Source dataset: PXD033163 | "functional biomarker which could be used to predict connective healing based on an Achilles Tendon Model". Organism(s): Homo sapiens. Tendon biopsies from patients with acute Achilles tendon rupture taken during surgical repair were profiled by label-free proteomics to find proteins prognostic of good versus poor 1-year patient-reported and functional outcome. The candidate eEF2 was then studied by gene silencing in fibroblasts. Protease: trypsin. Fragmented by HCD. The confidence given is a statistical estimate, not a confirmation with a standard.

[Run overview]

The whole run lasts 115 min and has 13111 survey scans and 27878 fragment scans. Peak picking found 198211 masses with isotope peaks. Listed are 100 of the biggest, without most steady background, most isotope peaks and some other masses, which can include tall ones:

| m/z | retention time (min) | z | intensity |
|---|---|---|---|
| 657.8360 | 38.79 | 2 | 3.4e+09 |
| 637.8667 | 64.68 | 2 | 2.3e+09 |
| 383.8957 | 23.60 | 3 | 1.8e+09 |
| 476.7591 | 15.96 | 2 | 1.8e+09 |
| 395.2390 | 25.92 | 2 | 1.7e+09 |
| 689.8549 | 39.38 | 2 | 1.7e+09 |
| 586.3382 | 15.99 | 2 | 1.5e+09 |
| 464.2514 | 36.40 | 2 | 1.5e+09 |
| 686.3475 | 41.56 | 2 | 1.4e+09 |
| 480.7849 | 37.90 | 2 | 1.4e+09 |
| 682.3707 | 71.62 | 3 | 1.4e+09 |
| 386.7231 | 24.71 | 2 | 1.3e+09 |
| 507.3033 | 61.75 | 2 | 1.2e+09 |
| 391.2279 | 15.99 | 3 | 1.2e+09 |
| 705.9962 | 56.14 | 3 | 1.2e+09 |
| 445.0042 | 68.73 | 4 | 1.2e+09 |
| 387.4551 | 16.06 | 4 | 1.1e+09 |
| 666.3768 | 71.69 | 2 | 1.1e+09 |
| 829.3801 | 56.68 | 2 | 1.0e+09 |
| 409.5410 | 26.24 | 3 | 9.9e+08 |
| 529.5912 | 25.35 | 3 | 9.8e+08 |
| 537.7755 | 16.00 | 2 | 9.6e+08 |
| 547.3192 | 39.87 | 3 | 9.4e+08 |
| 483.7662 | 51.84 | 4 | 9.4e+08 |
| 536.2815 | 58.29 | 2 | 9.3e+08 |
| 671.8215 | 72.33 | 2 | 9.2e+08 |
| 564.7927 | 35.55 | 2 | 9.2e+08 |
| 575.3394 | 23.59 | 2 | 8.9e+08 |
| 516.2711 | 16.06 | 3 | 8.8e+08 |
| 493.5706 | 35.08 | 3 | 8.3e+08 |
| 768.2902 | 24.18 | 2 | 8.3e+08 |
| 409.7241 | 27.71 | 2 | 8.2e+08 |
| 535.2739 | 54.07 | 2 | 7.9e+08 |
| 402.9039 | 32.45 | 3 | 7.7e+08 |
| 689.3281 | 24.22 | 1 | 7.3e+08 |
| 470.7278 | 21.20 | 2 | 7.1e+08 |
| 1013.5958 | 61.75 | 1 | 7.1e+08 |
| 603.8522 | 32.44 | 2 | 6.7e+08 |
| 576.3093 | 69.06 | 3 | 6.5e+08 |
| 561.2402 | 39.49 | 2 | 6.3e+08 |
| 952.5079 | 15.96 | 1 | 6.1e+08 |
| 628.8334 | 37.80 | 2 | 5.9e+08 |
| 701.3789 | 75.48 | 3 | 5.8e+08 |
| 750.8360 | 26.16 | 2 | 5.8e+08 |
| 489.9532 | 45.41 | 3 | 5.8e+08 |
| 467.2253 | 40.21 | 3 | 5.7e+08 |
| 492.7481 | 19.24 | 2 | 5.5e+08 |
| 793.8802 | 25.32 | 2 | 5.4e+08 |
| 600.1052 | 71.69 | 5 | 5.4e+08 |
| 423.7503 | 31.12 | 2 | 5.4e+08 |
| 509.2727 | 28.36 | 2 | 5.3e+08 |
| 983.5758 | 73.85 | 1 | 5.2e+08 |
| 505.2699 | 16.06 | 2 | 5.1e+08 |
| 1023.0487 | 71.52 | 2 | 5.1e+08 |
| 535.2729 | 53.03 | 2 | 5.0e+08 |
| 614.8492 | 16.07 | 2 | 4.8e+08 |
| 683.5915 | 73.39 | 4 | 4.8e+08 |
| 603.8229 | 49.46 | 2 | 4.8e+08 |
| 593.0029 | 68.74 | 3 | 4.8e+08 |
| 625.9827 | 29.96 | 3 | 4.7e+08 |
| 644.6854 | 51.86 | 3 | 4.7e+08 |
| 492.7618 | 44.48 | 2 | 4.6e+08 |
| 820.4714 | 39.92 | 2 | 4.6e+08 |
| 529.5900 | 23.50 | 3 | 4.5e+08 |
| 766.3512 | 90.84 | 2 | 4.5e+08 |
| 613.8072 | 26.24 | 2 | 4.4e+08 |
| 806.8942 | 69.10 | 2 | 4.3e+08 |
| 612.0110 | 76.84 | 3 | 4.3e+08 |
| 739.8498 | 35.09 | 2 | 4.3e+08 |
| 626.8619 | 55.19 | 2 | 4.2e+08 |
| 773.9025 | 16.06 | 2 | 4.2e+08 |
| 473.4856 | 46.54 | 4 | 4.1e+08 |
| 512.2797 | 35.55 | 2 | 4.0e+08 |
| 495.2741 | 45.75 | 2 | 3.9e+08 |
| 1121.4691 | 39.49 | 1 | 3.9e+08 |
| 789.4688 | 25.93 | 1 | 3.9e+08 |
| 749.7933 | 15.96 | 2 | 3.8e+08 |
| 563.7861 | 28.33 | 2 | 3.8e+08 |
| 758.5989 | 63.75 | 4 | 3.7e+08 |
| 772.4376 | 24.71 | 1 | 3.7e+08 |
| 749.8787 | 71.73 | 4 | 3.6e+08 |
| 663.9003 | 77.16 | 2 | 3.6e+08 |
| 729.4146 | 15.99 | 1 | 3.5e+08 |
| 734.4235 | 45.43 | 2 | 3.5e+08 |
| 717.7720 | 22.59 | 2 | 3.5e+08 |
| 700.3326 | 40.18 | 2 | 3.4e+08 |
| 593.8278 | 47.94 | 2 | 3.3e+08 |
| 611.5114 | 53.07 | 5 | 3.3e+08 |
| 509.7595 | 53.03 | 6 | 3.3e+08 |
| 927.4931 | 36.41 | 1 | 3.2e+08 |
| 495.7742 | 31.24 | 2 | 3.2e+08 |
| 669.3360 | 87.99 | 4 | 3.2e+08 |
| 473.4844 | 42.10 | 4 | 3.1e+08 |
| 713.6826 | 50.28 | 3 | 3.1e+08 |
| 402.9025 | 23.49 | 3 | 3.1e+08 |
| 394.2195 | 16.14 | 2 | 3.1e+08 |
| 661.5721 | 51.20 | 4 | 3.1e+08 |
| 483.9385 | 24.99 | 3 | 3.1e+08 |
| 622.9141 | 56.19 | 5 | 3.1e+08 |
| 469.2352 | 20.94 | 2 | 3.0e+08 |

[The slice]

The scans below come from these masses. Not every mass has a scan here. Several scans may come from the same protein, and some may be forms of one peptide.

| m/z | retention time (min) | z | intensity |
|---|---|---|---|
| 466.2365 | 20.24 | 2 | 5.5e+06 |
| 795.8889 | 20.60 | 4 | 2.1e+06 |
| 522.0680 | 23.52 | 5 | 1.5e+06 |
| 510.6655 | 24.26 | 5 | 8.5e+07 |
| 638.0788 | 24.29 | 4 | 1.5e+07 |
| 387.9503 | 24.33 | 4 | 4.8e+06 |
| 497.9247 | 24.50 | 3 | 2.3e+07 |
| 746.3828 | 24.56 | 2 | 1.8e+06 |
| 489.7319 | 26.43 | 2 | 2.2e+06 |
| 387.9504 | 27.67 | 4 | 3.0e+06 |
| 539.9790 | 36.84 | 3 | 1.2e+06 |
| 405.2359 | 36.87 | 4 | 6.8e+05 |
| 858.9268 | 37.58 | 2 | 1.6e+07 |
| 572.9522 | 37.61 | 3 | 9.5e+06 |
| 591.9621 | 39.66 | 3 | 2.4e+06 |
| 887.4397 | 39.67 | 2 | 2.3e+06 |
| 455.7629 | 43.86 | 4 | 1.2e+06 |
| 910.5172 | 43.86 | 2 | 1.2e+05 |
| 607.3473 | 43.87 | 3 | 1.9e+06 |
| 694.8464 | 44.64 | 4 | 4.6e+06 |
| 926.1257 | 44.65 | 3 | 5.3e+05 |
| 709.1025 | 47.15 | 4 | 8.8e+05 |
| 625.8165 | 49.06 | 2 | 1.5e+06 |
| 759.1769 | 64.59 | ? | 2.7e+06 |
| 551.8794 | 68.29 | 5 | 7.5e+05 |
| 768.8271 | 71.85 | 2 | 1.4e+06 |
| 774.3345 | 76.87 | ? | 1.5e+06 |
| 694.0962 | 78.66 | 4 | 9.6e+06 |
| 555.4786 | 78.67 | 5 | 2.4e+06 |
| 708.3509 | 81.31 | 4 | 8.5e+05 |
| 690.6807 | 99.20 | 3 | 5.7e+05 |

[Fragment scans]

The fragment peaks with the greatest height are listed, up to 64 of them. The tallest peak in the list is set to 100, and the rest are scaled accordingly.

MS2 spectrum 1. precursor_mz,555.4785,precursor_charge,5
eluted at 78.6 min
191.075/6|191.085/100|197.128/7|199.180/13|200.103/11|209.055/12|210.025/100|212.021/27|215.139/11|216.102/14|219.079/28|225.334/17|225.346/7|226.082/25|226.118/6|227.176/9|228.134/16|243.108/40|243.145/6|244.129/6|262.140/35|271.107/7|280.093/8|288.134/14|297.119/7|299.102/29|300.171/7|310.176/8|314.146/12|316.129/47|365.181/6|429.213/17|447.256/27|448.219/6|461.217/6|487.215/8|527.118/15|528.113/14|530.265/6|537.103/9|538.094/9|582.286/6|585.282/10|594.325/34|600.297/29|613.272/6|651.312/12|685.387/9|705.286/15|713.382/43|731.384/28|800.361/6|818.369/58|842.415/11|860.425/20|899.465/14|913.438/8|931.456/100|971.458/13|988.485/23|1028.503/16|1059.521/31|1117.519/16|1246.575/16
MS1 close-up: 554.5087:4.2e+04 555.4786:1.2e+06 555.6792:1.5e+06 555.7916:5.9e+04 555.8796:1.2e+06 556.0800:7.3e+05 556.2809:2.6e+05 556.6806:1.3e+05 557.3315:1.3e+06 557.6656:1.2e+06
Interpreted peaks: 191.085 = a2, 931.456 = b9, 818.369 = b8, 316.129 = int. WE, 243.108 = int. NQ, 262.140 = y2, 594.325 = y5, 1059.521 = y9, 731.384 = y6, 219.079 = b2, 447.256 = y4, 988.485 = y8, 860.425 = y7, 429.213 = int. IWE, 1246.575 = b11, 228.134 = int. LN, 705.286 = b7, 288.134 = int. WE-CO, 199.180 = int. LI-CO, 971.458 = y8-NH3, 314.146 = int. NQA, 651.312 = y11++, 842.415 = y7-H2O, 200.103 = int. QA, 227.176 = int. LI, 913.438 = b9-H2O, 300.171 = int. IW, 244.129 = y2-H2O, 243.145 = int. GGK, 461.217 = b5, 800.361 = b8-H2O, 448.219 = int. FGKD, 530.265 = y9++
Match: SMGGKEDLIWELLNQAQEHFGKDK
How sure: 0.99

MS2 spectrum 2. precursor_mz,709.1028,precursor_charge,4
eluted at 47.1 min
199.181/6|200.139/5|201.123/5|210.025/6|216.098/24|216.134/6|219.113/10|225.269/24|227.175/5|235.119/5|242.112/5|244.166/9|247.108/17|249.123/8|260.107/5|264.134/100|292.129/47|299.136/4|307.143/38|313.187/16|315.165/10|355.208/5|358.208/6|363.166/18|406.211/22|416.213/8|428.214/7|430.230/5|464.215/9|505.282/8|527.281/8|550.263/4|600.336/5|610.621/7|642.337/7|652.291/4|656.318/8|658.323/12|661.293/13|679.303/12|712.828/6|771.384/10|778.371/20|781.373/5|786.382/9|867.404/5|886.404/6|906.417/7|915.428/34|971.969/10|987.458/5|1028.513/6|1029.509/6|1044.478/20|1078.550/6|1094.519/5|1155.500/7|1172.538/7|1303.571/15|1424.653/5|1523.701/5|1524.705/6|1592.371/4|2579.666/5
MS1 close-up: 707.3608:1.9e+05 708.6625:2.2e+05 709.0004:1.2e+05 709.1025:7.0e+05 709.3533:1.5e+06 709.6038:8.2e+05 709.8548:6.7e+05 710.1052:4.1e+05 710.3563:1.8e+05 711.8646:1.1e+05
Interpreted peaks: 264.134 = a2, 292.129 = b2, 307.143 = y2, 915.428 = y16++, 216.098 = int. SQ, 406.211 = y3, 1044.478 = y9, 778.371 = b7, 363.166 = b3, 313.187 = int. PSK, 1303.571 = y11, 661.293 = b6-H2O, 679.303 = b6, 658.323 = int. PSKDVM, 971.969 = y17++, 771.384 = y6, 315.165 = int. SQV, 464.215 = b4, 505.282 = y4, 527.281 = int. PSKDV, 416.213 = int. TSQV, 428.214 = int. PSKD, 610.621 = y16+++, 1172.538 = y10, 642.337 = y5, 906.417 = y16-H2O++, 1155.500 = y10-NH3, 199.181 = int. LL-CO, 886.404 = y7, 1028.513 = y18++, 216.134 = int. SK, 227.175 = int. LL, 987.458 = y8, 260.107 = int. MQ, 430.230 = int. SKDV, 652.291 = y11++
Match: [+57.0215]-YAATSQVLLPSKDVMQGTDEHVVC[+57.0215]K
How sure: 0.75

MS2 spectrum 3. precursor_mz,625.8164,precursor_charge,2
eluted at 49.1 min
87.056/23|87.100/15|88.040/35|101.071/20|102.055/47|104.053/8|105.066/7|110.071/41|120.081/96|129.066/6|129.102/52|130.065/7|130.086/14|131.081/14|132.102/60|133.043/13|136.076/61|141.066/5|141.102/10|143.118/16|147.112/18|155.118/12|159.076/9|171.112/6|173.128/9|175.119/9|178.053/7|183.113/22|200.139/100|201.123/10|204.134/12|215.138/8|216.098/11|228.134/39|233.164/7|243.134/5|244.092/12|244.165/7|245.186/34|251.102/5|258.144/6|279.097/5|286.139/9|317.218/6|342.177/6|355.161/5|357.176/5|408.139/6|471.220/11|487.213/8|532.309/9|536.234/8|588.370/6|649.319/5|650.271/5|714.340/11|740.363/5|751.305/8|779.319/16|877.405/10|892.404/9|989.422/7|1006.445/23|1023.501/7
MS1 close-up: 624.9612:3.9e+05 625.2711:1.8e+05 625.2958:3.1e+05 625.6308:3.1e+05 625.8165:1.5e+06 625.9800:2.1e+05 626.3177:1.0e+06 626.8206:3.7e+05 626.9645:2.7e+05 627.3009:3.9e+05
Interpreted peaks: 200.139 = a2, 136.076 = imm Y, 132.102 = y1, 102.055 = imm E, 228.134 = b2, 88.040 = imm D, 245.186 = y2, 1006.445 = b8, 87.056 = a1, 714.340 = b6, 471.220 = b4, 877.405 = b7, 487.213 = int. NEKD, 536.234 = int. EKDY, 1023.501 = y8, 989.422 = b8-NH3, 408.139 = int. DYE, 342.177 = b3, 357.176 = int. LNE
Match: NLNEKDYELL
How sure: 0.99

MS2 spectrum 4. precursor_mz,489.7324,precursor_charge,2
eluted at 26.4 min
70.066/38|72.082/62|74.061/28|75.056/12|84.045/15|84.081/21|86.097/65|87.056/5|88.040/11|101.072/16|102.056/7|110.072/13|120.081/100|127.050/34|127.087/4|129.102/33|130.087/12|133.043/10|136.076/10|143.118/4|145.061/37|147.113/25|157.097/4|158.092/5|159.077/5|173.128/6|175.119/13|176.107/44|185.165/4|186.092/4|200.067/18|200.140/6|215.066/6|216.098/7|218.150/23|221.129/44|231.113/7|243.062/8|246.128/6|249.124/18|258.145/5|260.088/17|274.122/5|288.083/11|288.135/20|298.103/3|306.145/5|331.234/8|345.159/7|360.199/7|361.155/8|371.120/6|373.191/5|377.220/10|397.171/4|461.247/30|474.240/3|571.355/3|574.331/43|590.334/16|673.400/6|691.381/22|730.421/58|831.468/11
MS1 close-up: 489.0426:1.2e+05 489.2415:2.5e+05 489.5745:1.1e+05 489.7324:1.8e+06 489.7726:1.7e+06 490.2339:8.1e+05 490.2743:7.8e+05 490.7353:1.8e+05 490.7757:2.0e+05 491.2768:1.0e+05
Interpreted peaks: 86.097 = imm L/I, 72.082 = imm V, 145.061 = a1, 129.102 = y1-H2O, 74.061 = imm T, 147.113 = y1, 218.150 = y2, 691.381 = y6, 84.081 = imm K-NH3, 260.088 = a2, 590.334 = y5, 130.087 = y1-NH3, 88.040 = imm D, 288.083 = b2, 133.043 = imm C(cam), 361.155 = int. TVC[+57.0215], 331.234 = y3, 345.159 = int. C[+57.0215]LA, 371.120 = b3-H2O, 200.140 = y2-H2O, 373.191 = int. VC[+57.0215]L, 474.240 = y4-NH3
Match: [+57.0215]-DDTVC[+57.0215]LAK
How sure: 0.50
Runners-up: DD[+57.0215]TVC[+57.0215]LAK (0.15); D[+57.0215]DTVC[+57.0215]LAK (0.10)
Positional isomers that this scan does not fully resolve.

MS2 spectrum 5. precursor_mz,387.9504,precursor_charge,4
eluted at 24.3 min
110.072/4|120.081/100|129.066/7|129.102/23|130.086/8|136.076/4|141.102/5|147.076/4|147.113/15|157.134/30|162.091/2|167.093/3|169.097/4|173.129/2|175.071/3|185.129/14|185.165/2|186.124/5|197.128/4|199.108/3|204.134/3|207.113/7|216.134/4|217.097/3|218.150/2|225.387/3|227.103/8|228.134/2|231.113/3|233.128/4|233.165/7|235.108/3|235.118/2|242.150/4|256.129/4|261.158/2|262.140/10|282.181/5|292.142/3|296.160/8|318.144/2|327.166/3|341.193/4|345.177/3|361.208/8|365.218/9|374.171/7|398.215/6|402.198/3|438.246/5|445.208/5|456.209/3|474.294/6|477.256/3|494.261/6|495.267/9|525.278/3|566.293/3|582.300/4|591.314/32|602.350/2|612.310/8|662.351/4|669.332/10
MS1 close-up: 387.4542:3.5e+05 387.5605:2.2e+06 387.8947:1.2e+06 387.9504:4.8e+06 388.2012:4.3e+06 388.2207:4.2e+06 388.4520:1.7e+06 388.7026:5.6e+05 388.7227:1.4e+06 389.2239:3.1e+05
Interpreted peaks: 120.081 = imm F, 129.102 = y1-H2O, 147.113 = y1, 669.332 = y6, 495.267 = y4, 130.086 = y1-NH3, 398.215 = y3, 186.124 = y2-H2O, 110.072 = imm H, 582.300 = y5, 216.134 = b2, 204.134 = y2, 345.177 = b3, 199.108 = b2-NH3, 327.166 = b3-H2O, 477.256 = y4-H2O
Match: SKEFQLFSSPH[+57.0215]GK
How sure: 0.70

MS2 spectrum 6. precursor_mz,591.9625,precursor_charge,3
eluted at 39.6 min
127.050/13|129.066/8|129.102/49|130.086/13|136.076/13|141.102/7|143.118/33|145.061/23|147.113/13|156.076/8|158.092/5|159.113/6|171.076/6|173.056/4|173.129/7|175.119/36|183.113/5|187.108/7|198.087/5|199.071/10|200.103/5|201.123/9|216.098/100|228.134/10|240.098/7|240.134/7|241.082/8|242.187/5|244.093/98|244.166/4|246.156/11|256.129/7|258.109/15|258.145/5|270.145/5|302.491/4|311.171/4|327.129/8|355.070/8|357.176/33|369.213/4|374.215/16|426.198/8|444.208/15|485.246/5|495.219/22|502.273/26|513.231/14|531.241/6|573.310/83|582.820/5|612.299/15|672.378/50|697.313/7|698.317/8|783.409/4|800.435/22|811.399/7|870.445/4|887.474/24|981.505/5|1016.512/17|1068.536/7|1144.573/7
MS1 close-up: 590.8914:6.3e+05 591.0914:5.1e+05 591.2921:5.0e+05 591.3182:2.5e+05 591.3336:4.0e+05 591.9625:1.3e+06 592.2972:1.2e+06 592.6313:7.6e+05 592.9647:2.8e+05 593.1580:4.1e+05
Interpreted peaks: 216.098 = a2, 244.093 = b2, 573.310 = y5, 672.378 = y6, 175.119 = y1, 357.176 = b3, 502.273 = y4, 887.474 = y8, 145.061 = a1, 800.435 = y7, 1016.512 = y9, 374.215 = y3, 258.109 = int. QE, 612.299 = b6-H2O, 444.208 = b4, 513.231 = b5-H2O, 246.156 = y2, 228.134 = int. VQ, 201.123 = int. LS, 426.198 = b4-H2O, 1144.573 = y10, 187.108 = int. SV, 240.098 = int. QE-H2O, 173.129 = int. LS-CO, 531.241 = b5, 159.113 = int. SV-CO, 200.103 = int. AQ, 183.113 = int. LS-H2O, 158.092 = y1-NH3, 485.246 = y4-NH3, 783.409 = y7-NH3, 173.056 = b1, 870.445 = y8-NH3
Match: [+57.0215]-DALSSVQESQVAQQAR
How sure: 0.90

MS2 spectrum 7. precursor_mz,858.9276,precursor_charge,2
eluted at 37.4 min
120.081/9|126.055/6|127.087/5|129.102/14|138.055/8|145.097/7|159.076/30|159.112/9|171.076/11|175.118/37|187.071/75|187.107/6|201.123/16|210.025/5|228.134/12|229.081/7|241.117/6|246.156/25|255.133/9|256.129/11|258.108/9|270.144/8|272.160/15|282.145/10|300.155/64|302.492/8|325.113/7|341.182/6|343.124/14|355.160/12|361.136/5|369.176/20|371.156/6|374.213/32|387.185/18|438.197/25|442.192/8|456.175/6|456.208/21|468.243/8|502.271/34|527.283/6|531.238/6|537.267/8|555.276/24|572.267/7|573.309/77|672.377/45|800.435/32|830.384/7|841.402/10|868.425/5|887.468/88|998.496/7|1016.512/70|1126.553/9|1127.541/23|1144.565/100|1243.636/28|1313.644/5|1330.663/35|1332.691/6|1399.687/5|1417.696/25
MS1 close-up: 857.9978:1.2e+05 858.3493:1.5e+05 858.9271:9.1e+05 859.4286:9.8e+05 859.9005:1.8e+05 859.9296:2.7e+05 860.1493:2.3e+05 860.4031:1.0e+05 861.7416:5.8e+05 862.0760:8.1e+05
Relative to scan 6, this peptide measures about 57.03 Da lighter. The peaks in common include that scan's y2, y3, y4, y5, y6, y7, y8 and y9. Shifted by that mass: that scan's b2 to 187.071, b3 to 300.155, b4 to 387.185.
Interpreted peaks: 887.468 = y8, 573.309 = y5, 187.071 = b2, 1016.512 = y9, 300.155 = b3, 672.377 = y6, 175.118 = y1, 1330.663 = y12, 502.271 = y4, 800.435 = y7, 374.213 = y3, 159.076 = a2, 1243.636 = y11, 1417.696 = y13, 246.156 = y2, 555.276 = b6-H2O, 456.208 = b5-H2O, 369.176 = b4-H2O, 387.185 = b4, 201.123 = int. LS, 272.160 = a3, 228.134 = int. VQ, 282.145 = b3-H2O, 258.108 = int. QE, 159.112 = int. SV-CO, 830.384 = b8, 998.496 = y9-H2O, 187.107 = int. SV, 1313.644 = y12-NH3, 1399.687 = y13-H2O
Match: DALSSVQESQVAQQAR
How sure: 0.99

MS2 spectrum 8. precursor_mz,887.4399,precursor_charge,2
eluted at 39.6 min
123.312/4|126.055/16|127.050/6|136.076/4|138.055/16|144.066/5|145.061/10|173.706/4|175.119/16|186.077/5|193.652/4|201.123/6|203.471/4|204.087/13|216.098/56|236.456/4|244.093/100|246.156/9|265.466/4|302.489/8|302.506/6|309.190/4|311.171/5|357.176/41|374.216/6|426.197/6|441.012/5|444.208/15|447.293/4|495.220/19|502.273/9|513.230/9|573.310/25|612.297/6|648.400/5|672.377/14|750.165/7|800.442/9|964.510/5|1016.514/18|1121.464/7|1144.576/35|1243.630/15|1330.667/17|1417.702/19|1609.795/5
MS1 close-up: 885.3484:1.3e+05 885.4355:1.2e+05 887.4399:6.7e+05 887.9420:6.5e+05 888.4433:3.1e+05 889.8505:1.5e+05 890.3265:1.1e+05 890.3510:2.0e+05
The same neutral mass as scan 6, in a different charge state and at about the same time. Shared peaks include that scan's y2, y3, y4, y5, y6, y7, y9 and y10.
Interpreted peaks: 244.093 = b2, 216.098 = a2, 357.176 = b3, 1144.576 = y10, 573.310 = y5, 1417.702 = y13, 1016.514 = y9, 1330.667 = y12, 175.119 = y1, 444.208 = b4, 1243.630 = y11, 672.377 = y6, 145.061 = a1, 246.156 = y2, 800.442 = y7, 513.230 = b5-H2O, 502.273 = y4, 612.297 = b6-H2O, 374.216 = y3, 201.123 = int. LS, 426.197 = b4-H2O
Match: [+57.0215]-DALSSVQESQVAQQAR
How sure: 0.70

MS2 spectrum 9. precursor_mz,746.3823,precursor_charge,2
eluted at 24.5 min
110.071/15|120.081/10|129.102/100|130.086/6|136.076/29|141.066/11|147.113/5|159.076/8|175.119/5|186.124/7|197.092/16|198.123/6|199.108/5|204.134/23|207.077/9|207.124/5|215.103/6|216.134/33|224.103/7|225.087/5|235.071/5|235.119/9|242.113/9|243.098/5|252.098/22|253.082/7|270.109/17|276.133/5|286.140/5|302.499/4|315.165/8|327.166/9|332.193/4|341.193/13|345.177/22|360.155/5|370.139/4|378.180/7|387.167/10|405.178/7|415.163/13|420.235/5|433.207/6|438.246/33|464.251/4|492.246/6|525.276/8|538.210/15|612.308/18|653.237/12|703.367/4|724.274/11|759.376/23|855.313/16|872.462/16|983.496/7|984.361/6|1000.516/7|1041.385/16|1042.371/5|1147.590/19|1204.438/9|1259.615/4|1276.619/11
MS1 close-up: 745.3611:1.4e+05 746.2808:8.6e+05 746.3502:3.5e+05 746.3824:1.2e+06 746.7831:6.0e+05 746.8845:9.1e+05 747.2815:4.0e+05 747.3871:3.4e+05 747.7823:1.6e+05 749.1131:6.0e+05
Interpreted peaks: 129.102 = y1-H2O, 216.134 = b2, 438.246 = y4, 204.134 = y2, 759.376 = y7, 345.177 = b3, 1147.590 = y10, 612.308 = y6, 872.462 = y8, 110.071 = imm H, 341.193 = y3, 387.167 = int. EFQ-H2O, 120.081 = imm F, 327.166 = b3-H2O, 525.276 = y5, 1000.516 = y9, 983.496 = y9-NH3, 405.178 = int. EFQ, 186.124 = y2-H2O, 198.123 = b2-H2O, 130.086 = y1-NH3, 492.246 = b4, 147.113 = y1, 199.108 = b2-NH3, 420.235 = y4-H2O, 1259.615 = y11-NH3, 464.251 = a4
Match: SKEFQLFSSPHGK
How sure: 0.99

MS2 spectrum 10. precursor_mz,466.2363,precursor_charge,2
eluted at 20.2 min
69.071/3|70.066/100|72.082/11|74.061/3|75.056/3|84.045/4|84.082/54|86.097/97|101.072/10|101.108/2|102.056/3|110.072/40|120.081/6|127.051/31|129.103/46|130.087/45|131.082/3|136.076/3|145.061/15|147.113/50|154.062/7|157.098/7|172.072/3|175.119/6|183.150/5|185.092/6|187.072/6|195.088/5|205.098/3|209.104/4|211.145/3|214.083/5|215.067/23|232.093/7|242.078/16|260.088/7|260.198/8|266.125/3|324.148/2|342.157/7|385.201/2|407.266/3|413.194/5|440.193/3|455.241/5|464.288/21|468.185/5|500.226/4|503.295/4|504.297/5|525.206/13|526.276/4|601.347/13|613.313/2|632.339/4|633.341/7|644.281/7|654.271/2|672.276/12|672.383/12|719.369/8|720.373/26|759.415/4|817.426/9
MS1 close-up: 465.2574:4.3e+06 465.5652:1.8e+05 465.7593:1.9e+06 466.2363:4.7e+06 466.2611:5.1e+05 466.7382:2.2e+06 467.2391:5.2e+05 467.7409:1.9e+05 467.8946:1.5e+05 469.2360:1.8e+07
Interpreted peaks: 86.097 = imm L/I, 84.082 = imm K-NH3, 147.113 = y1, 129.103 = y1-H2O, 130.087 = y1-NH3, 110.072 = imm H, 464.288 = y4, 242.078 = b2-H2O, 145.061 = a1, 601.347 = y5, 525.206 = b5, 672.276 = b6, 672.383 = y6, 260.198 = y2, 260.088 = b2, 232.093 = a2, 342.157 = int. HGF, 644.281 = a6, 120.081 = imm F, 455.241 = int. HGFL, 195.088 = int. HG, 468.185 = b4, 413.194 = int. AHGF, 759.415 = y7, 209.104 = int. AH, 266.125 = int. AHG, 407.266 = y3, 440.193 = a4, 205.098 = int. GF, 654.271 = b6-H2O, 101.108 = imm K
Match: [+57.0215]-DSAHGFLK
How sure: 0.80
Runners-up: D[+57.0215]SAHGFLK (0.10)
Positional isomers that this scan does not fully resolve.

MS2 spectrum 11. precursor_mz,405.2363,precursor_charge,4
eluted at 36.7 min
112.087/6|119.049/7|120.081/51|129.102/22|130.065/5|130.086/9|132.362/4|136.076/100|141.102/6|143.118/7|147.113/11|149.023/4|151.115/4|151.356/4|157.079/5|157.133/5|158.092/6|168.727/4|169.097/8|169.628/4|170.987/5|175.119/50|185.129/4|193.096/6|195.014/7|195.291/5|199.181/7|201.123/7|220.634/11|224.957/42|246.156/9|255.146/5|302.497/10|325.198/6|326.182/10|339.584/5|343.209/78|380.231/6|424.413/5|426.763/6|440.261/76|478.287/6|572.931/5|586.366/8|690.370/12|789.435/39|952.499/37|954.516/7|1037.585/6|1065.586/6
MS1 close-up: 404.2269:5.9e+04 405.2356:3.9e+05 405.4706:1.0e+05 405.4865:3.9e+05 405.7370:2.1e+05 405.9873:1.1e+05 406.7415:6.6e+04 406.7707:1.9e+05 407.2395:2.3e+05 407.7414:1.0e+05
Interpreted peaks: 136.076 = imm Y, 343.209 = y3, 440.261 = y4, 175.119 = y1, 789.435 = b7, 952.499 = b8, 690.370 = b6, 220.634 = y4++, 326.182 = y3-NH3, 246.156 = y2, 169.097 = int. PA, 1037.585 = a9, 141.102 = int. PA-CO, 325.198 = y3-H2O, 1065.586 = b9, 158.092 = y1-NH3, 478.287 = b4, 112.087 = imm R-NH3, 157.133 = a2, 185.129 = b2
Match: ALHRPDVYLLPPAR
How sure: 0.99

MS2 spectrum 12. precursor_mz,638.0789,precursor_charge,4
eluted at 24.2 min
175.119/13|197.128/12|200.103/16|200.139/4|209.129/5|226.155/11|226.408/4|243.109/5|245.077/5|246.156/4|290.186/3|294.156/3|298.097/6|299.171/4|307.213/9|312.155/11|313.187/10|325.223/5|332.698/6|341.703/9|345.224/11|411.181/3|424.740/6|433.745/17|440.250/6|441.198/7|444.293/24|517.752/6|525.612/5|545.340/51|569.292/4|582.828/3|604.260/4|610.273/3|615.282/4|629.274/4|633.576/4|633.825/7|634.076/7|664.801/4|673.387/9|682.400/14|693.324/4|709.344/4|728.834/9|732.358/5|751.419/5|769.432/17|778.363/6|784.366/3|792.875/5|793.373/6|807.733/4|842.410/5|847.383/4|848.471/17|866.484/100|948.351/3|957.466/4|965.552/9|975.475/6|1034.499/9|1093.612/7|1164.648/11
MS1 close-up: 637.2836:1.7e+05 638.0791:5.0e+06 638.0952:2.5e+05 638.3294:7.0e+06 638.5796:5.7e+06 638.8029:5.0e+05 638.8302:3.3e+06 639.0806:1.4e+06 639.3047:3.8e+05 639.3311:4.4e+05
Interpreted peaks: 866.484 = y8, 545.340 = y5, 444.293 = y4, 769.432 = y7, 848.471 = y8-H2O, 433.745 = y8++, 200.103 = int. AQ, 682.400 = y6, 175.119 = y1, 197.128 = int. PV, 226.155 = b2, 345.224 = y3, 1164.648 = y11, 312.155 = int. PVD, 313.187 = int. LAQ, 307.213 = b3-H2O, 965.552 = y9, 341.703 = y6++, 633.825 = p-NH3++++, 1093.612 = y10, 634.076 = p-NH3++++ iso1, 441.198 = int. PVDE, 298.097 = int. C[+57.0215]H, 975.475 = b8, 424.740 = y8-H2O++, 793.373 = b13++ iso1, 440.250 = b4, 332.698 = y6-H2O++, 842.410 = b14++, 325.223 = b3, 792.875 = b13++, 209.129 = b2-NH3, 751.419 = y7-H2O, 245.077 = int. DE, 732.358 = b6, 525.612 = y14+++, 569.292 = b5, 807.733 = y21+++, 633.576 = p-H2O++++, 299.171 = int. AQV, 246.156 = y2, 693.324 = b11++, 957.466 = b8-H2O, 604.260 = int. PVDEY, 582.828 = y11++, 411.181 = int. C[+57.0215]HL, 784.366 = b13-NH3++
Match: KPVDEYKDC[+57.0215]HLAQVPSHTVVAR
How sure: 0.99

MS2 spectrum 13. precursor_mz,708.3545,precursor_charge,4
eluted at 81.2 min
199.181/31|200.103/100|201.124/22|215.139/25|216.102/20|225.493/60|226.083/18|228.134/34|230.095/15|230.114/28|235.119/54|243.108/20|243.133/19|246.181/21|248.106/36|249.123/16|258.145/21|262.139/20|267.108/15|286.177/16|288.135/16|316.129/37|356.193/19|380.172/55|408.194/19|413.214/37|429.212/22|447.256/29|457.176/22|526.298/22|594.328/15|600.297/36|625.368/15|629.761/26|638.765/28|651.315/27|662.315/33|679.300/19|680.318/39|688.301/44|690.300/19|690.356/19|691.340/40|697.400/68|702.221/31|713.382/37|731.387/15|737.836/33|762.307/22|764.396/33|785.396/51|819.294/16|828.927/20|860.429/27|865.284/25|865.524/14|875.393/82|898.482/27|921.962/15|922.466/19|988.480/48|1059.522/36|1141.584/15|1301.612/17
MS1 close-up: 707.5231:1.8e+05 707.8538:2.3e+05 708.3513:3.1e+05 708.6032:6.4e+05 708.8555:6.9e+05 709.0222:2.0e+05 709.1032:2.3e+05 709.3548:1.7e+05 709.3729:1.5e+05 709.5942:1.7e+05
Relative to scan 1, this peptide measures about 57.03 Da heavier. The peaks in common include that scan's y2, y4, y5, y6, y7, y9 and y11++. Moved by the same mass: that scan's b7 to 762.307, b8 to 875.393, b9 to 988.480.
Interpreted peaks: 875.393 = b8, 988.480 = b9, 713.382 = y6-H2O, 1059.522 = y9, 248.106 = a2, 764.396 = y13++, 447.256 = y4, 651.315 = y11++, 860.429 = y7, 762.307 = b7, 429.212 = int. IWE, 262.139 = y2, 828.927 = y14++, 356.193 = int. LNQ, 690.356 = y17+++, 922.466 = b16++ iso1, 1301.612 = y11, 594.328 = y5, 921.962 = b16++, 731.387 = y6
Match: [+57.0215]-SMGGKEDLIWELLNQAQEHFGKDK
How sure: 0.60
Runners-up: SMGGK[+57.0215]EDLIWELLNQAQEHFGKDK (0.05)
Positional isomers that this scan does not fully resolve.

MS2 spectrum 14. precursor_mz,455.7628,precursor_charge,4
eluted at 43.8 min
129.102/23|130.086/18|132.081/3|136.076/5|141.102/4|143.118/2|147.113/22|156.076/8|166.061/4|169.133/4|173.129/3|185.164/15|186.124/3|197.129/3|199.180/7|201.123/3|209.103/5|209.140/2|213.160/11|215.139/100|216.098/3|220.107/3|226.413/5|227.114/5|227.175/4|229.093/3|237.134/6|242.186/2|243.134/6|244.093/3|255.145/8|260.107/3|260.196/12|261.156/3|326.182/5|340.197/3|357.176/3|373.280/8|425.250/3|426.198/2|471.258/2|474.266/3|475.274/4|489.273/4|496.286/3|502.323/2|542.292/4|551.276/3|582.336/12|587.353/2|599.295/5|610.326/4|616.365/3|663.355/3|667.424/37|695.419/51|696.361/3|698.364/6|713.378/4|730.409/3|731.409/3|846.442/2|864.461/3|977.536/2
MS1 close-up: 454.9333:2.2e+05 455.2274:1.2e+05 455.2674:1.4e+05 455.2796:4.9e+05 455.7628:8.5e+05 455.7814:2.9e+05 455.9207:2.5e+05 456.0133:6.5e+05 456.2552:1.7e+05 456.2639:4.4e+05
Interpreted peaks: 129.102 = y1-H2O, 147.113 = y1, 130.086 = y1-NH3, 260.196 = y2, 373.280 = y3, 237.134 = b2, 713.378 = y6-NH3, 489.273 = b8++, 475.274 = b4-H2O, 864.461 = b7, 616.365 = y5, 730.409 = y6, 502.323 = y4, 977.536 = b8, 242.186 = y2-H2O, 209.140 = a2, 846.442 = b7-H2O
Match: VHKQELELLNNELLK
How sure: 0.99

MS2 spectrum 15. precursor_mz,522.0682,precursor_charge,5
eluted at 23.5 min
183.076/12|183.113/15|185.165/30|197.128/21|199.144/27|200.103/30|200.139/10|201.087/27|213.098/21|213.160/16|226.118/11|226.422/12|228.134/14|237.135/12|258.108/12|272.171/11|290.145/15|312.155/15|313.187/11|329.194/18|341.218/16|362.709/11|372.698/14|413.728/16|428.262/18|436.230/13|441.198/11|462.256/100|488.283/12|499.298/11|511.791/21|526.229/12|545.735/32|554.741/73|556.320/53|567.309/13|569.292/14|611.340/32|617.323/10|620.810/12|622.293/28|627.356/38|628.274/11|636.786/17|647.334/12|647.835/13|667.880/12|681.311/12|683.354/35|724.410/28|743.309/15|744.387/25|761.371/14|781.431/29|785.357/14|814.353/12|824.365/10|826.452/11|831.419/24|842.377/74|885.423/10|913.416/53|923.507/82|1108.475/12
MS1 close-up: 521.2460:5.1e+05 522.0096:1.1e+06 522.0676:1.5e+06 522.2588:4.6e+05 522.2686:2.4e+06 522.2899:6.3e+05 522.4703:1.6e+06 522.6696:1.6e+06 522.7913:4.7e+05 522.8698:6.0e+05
Interpreted peaks: 462.256 = y8++, 923.507 = y8, 611.340 = y11++, 511.791 = y9++, 636.786 = b10++, 413.728 = y7++, 312.155 = int. PVD, 569.292 = b5, 761.371 = y19+++, 567.309 = y10-NH3++, 667.880 = y12++, 826.452 = y7, 441.198 = int. PVDE, 628.274 = b10-NH3++, 313.187 = int. LAQ
Match: KPVDEYKDC[+57.0215]HLAQVPSH[+57.0215]TVVAR
How sure: 0.35

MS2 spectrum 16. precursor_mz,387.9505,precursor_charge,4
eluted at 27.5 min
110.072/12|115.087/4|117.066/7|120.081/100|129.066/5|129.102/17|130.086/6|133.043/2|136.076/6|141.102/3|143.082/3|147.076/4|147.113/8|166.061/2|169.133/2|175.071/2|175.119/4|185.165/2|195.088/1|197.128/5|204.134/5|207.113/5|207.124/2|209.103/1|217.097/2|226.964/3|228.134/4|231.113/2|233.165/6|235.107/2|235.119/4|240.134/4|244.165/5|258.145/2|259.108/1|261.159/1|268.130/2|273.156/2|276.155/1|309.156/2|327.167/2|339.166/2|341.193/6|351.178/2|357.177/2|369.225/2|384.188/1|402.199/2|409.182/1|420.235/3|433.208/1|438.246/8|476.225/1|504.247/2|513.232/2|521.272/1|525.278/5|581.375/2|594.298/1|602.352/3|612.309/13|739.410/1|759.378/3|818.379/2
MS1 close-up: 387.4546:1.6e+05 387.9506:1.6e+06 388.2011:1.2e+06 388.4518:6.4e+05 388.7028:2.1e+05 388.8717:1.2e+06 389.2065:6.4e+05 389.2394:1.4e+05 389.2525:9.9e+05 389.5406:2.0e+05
Compared with scan 9, this peptide measures about 57.02 Da heavier. Shared peaks include scan 9's y1, y2, y3, y4, y5, y6 and y7. Moved by the same mass: scan 9's b2 to 273.156, b3 to 402.199.
Interpreted peaks: 120.081 = imm F, 129.102 = y1-H2O, 612.309 = y6, 110.072 = imm H, 438.246 = y4, 147.113 = y1, 117.066 = a1, 130.086 = y1-NH3, 341.193 = y3, 233.165 = int. LF-CO, 207.113 = int. FS-CO, 204.134 = y2, 525.278 = y5, 240.134 = int. KE-H2O, 235.119 = int. PH, 147.076 = int. SS-CO, 759.378 = y7, 420.235 = y4-H2O, 402.199 = b3, 175.071 = int. SS, 258.145 = int. KE, 339.166 = b5++, 273.156 = b2, 504.247 = b8-NH3++, 217.097 = int. FS-H2O, 235.107 = int. FS, 207.124 = int. PH-CO, 384.188 = b3-H2O, 594.298 = y6-H2O, 409.182 = int. SSPH, 195.088 = int. HG, 261.159 = int. LF
Match: [+57.0215]-SKEFQLFSSPHGK
How sure: 0.60
Runners-up: SK[+57.0215]EFQLFSSPHGK (0.10)
Positional isomers that this scan does not fully resolve.

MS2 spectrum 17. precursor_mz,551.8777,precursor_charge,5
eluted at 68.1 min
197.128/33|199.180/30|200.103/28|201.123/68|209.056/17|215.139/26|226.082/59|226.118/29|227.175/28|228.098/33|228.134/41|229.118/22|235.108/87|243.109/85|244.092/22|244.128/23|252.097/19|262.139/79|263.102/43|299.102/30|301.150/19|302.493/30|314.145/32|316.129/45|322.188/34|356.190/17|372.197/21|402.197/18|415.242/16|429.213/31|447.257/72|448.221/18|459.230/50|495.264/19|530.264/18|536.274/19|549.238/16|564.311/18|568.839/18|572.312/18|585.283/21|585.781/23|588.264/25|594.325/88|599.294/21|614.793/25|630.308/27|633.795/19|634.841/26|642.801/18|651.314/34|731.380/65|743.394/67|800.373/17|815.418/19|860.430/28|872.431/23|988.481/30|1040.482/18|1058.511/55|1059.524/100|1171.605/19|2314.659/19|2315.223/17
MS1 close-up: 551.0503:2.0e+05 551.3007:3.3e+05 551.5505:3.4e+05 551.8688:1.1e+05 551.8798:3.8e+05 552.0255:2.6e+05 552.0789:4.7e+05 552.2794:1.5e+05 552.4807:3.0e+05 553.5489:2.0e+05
Interpreted peaks: 1059.524 = y9, 594.325 = y5, 262.139 = y2, 447.257 = y4, 731.380 = y6, 651.314 = y11++, 314.145 = int. NQA, 429.213 = int. IWE, 988.481 = y8, 860.430 = y7, 614.793 = b11++, 244.128 = y2-H2O, 585.781 = y10-NH3++, 585.283 = y10-H2O++, 301.150 = int. GKD, 448.221 = b9-H2O++, 642.801 = y11-NH3++, 530.264 = y9++, 356.190 = int. LNQ, 800.373 = b8
Match: SMGGKED[-18.0106]LIWELLNQAQEHFGKDK
How sure: 0.15
Runners-up: S[-18.0106]MGGKEDLIWELLNQAQEHFGKDK (0.10); SMGGKE[-18.0106]DLIWELLNQAQEHFGKDK (0.10)
Positional isomers that this scan does not fully resolve.

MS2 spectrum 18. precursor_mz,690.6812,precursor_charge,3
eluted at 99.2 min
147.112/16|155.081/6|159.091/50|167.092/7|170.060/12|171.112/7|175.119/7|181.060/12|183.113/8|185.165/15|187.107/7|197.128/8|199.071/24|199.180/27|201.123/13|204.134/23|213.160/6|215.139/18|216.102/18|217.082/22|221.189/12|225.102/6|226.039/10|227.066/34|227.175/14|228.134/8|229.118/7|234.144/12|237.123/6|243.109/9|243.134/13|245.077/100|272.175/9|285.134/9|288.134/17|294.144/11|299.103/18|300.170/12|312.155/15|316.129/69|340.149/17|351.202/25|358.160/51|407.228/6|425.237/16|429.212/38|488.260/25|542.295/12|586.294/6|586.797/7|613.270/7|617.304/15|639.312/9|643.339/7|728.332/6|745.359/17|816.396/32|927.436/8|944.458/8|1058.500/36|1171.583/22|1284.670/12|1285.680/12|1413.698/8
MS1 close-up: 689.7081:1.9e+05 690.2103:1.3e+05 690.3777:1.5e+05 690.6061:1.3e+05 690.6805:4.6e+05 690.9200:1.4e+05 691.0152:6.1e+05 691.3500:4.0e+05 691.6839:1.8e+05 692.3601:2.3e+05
Interpreted peaks: 245.077 = b2, 316.129 = int. WE, 358.160 = b3, 159.091 = imm W, 429.212 = int. IWE, 1058.500 = y9, 227.066 = b2-H2O, 816.396 = y7, 199.180 = int. LI-CO, 488.260 = y4, 351.202 = y3, 204.134 = y2, 217.082 = a2, 1171.583 = y10, 215.139 = int. EL-CO, 340.149 = b3-H2O, 288.134 = int. WE-CO, 745.359 = y6, 147.112 = y1, 617.304 = y5, 227.175 = int. LI, 201.123 = int. DL-CO, 243.134 = int. EL, 542.295 = int. LIWE, 1285.680 = y11 iso1, 1284.670 = y11, 300.170 = int. IW, 639.312 = b5-H2O, 272.175 = int. IW-CO, 243.109 = int. NQ, 285.134 = int. HF, 228.134 = int. LN, 927.436 = y8-NH3, 944.458 = y8, 1413.698 = y12, 586.797 = y10++ iso1, 187.107 = y2-NH3, 229.118 = int. DL, 728.332 = y6-NH3, 586.294 = y10++
Match: EDLIWELLNQAQEHFGK
How sure: 0.99

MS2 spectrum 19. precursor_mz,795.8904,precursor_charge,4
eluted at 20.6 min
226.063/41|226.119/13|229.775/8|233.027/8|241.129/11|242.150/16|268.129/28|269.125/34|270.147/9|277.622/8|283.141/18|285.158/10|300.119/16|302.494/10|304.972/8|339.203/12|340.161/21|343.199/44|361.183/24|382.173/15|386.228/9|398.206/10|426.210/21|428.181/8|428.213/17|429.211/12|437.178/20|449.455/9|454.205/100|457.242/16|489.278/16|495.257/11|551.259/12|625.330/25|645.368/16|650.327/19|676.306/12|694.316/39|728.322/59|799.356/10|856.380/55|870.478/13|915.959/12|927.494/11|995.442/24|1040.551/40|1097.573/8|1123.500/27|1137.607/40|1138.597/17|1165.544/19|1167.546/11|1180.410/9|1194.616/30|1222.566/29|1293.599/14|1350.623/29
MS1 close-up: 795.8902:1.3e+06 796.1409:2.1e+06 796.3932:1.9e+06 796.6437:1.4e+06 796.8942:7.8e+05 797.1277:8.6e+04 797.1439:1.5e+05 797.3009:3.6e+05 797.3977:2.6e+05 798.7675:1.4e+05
Interpreted peaks: 856.380 = b10, 1040.551 = y10, 1137.607 = y11, 1194.616 = y12, 1222.566 = b14, 1350.623 = b16, 268.129 = int. GPP[+15.9949], 1123.500 = b13, 361.183 = y3, 340.161 = int. GPQG, 283.141 = int. GPQ, 428.213 = int. P[+15.9949]GEK, 489.278 = y4, 645.368 = y6, 300.119 = int. P[+15.9949]GE, 1293.599 = b15, 226.119 = int. AGP, 870.478 = y8, 915.959 = y20++, 927.494 = y9, 495.257 = int. PP[+15.9949]GVAG, 285.158 = int. QGV, 398.206 = int. P[+15.9949]GVAG, 799.356 = b9, 270.147 = int. P[+15.9949]GV, 428.181 = b5
Match: GAP[+15.9949]GEKGEGGPP[+15.9949]GVAGPP[+15.9949]GGSGPAGPP[+15.9949]GPQGVKGER
How sure: 0.30

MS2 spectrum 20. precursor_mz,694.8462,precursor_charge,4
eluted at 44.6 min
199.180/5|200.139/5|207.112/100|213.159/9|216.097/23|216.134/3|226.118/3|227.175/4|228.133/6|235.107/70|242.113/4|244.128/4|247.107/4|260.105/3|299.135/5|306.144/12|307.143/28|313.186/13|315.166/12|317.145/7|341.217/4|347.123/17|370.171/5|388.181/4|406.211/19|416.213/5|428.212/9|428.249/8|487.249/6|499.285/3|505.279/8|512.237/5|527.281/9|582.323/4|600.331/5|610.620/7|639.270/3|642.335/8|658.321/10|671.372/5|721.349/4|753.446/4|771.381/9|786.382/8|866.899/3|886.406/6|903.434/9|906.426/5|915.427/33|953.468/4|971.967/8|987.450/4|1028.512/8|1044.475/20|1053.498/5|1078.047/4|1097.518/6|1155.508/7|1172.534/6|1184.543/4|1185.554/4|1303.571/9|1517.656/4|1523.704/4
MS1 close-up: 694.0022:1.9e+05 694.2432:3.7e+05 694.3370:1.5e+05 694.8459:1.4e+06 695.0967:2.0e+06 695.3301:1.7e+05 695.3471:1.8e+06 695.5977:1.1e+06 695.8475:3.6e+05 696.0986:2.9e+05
Interpreted peaks: 207.112 = a2, 235.107 = b2, 915.427 = y16++, 307.143 = y2, 216.097 = int. SQ, 1044.475 = y9, 406.211 = y3, 313.186 = int. PSK, 315.166 = int. SQV, 306.144 = b3, 658.321 = int. PSKDVM, 527.281 = int. PSKDV, 428.212 = int. PSKD, 1303.571 = y11, 213.159 = int. VL, 771.381 = y6, 428.249 = int. SQVL, 1028.512 = y18++, 505.279 = y4, 642.335 = y5, 971.967 = y17++, 317.145 = int. TSQ, 610.620 = y16+++, 1155.508 = y10-NH3, 886.406 = y7, 1172.534 = y10, 228.133 = int. QV, 416.213 = int. TSQV, 299.135 = int. TSQ-H2O, 906.426 = y16-H2O++, 199.180 = int. LL-CO, 200.139 = int. QV-CO, 244.128 = int. KD, 1078.047 = y19++, 388.181 = int. ATSQ, 1517.656 = y13, 721.349 = b7, 341.217 = int. QVL, 987.450 = y8, 227.175 = int. LL, 866.899 = y15++, 260.105 = int. MQ, 216.134 = int. SK
Match: YAATSQVLLPSKDVMQGTDEHVVC[+57.0215]K
How sure: 0.99

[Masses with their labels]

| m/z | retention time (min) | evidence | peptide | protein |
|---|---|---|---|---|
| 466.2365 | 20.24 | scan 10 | [+57.0215]-DSAHGFLK (site uncertain) | TF |
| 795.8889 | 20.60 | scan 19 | GAP[+15.9949]GEKGEGGPP[+15.9949]GVAGPP[+15.9949]GGSGPAGPP[+15.9949]GPQGVKGER (only a guess) | COL3A1, if the peptide is right |
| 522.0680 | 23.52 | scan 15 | KPVDEYKDC[+57.0215]HLAQVPSH[+57.0215]TVVAR (only a guess) | TF, if the peptide is right |
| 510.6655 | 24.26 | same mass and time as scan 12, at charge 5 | KPVDEYKDC[+57.0215]HLAQVPSHTVVAR | TF |
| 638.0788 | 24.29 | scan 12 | KPVDEYKDC[+57.0215]HLAQVPSHTVVAR | TF |
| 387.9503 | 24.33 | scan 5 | SKEFQLFSSPH[+57.0215]GK (uncertain) | TF, if the peptide is right |
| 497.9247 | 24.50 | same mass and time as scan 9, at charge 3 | SKEFQLFSSPHGK | TF |
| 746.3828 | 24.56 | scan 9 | SKEFQLFSSPHGK | TF |
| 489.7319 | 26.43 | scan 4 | [+57.0215]-DDTVC[+57.0215]LAK (only a guess) | TF, if the peptide is right |
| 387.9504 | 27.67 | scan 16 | [+57.0215]-SKEFQLFSSPHGK (uncertain) | TF, if the peptide is right |
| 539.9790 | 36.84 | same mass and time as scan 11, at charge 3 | ALHRPDVYLLPPAR | IGHM (or a close relative) |
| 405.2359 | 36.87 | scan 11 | ALHRPDVYLLPPAR | IGHM (or a close relative) |
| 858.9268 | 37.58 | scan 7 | DALSSVQESQVAQQAR | APOC3 |
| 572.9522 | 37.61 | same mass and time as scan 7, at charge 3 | DALSSVQESQVAQQAR | APOC3 |
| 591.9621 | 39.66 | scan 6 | [+57.0215]-DALSSVQESQVAQQAR | APOC3 |
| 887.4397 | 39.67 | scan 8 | [+57.0215]-DALSSVQESQVAQQAR (uncertain) | APOC3, if the peptide is right |
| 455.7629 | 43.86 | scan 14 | VHKQELELLNNELLK | ANGPTL2 |
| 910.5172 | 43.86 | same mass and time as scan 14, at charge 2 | VHKQELELLNNELLK | ANGPTL2 |
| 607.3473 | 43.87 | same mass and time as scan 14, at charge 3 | VHKQELELLNNELLK | ANGPTL2 |
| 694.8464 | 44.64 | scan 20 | YAATSQVLLPSKDVMQGTDEHVVC[+57.0215]K | IGHM |
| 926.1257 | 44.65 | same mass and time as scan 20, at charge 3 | YAATSQVLLPSKDVMQGTDEHVVC[+57.0215]K | IGHM |
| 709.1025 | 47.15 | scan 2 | [+57.0215]-YAATSQVLLPSKDVMQGTDEHVVC[+57.0215]K (uncertain) | IGHM, if the peptide is right |
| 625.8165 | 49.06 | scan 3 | NLNEKDYELL | TF |
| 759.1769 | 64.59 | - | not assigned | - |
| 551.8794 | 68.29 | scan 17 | SMGGKED[-18.0106]LIWELLNQAQEHFGKDK (only a guess) | TF, if the peptide is right |
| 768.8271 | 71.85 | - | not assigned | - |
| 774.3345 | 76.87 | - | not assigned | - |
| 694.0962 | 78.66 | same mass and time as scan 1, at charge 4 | SMGGKEDLIWELLNQAQEHFGKDK | TF |
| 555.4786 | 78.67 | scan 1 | SMGGKEDLIWELLNQAQEHFGKDK | TF |
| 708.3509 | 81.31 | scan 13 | [+57.0215]-SMGGKEDLIWELLNQAQEHFGKDK (uncertain) | TF, if the peptide is right |
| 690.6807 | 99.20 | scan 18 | EDLIWELLNQAQEHFGK | TF |

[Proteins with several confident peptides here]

- Scans 1, 3, 9, 10, 12 and 18: 6 peptides of Serotransferrin (TF, P02787). These scans cover residues 252-310, 316-323 and 572-581 of its 698 residues. Scans 4, 5, 13, 15, 16 and 17 may belong here too.
- Scans 11 and 20: 2 peptides of Immunoglobulin heavy constant mu (IGHM, P01871). These scans cover residues 65-89 and 325-338 of its 474 residues. 1 of the peptides could also come from a close relative. Scan 2 may belong here too.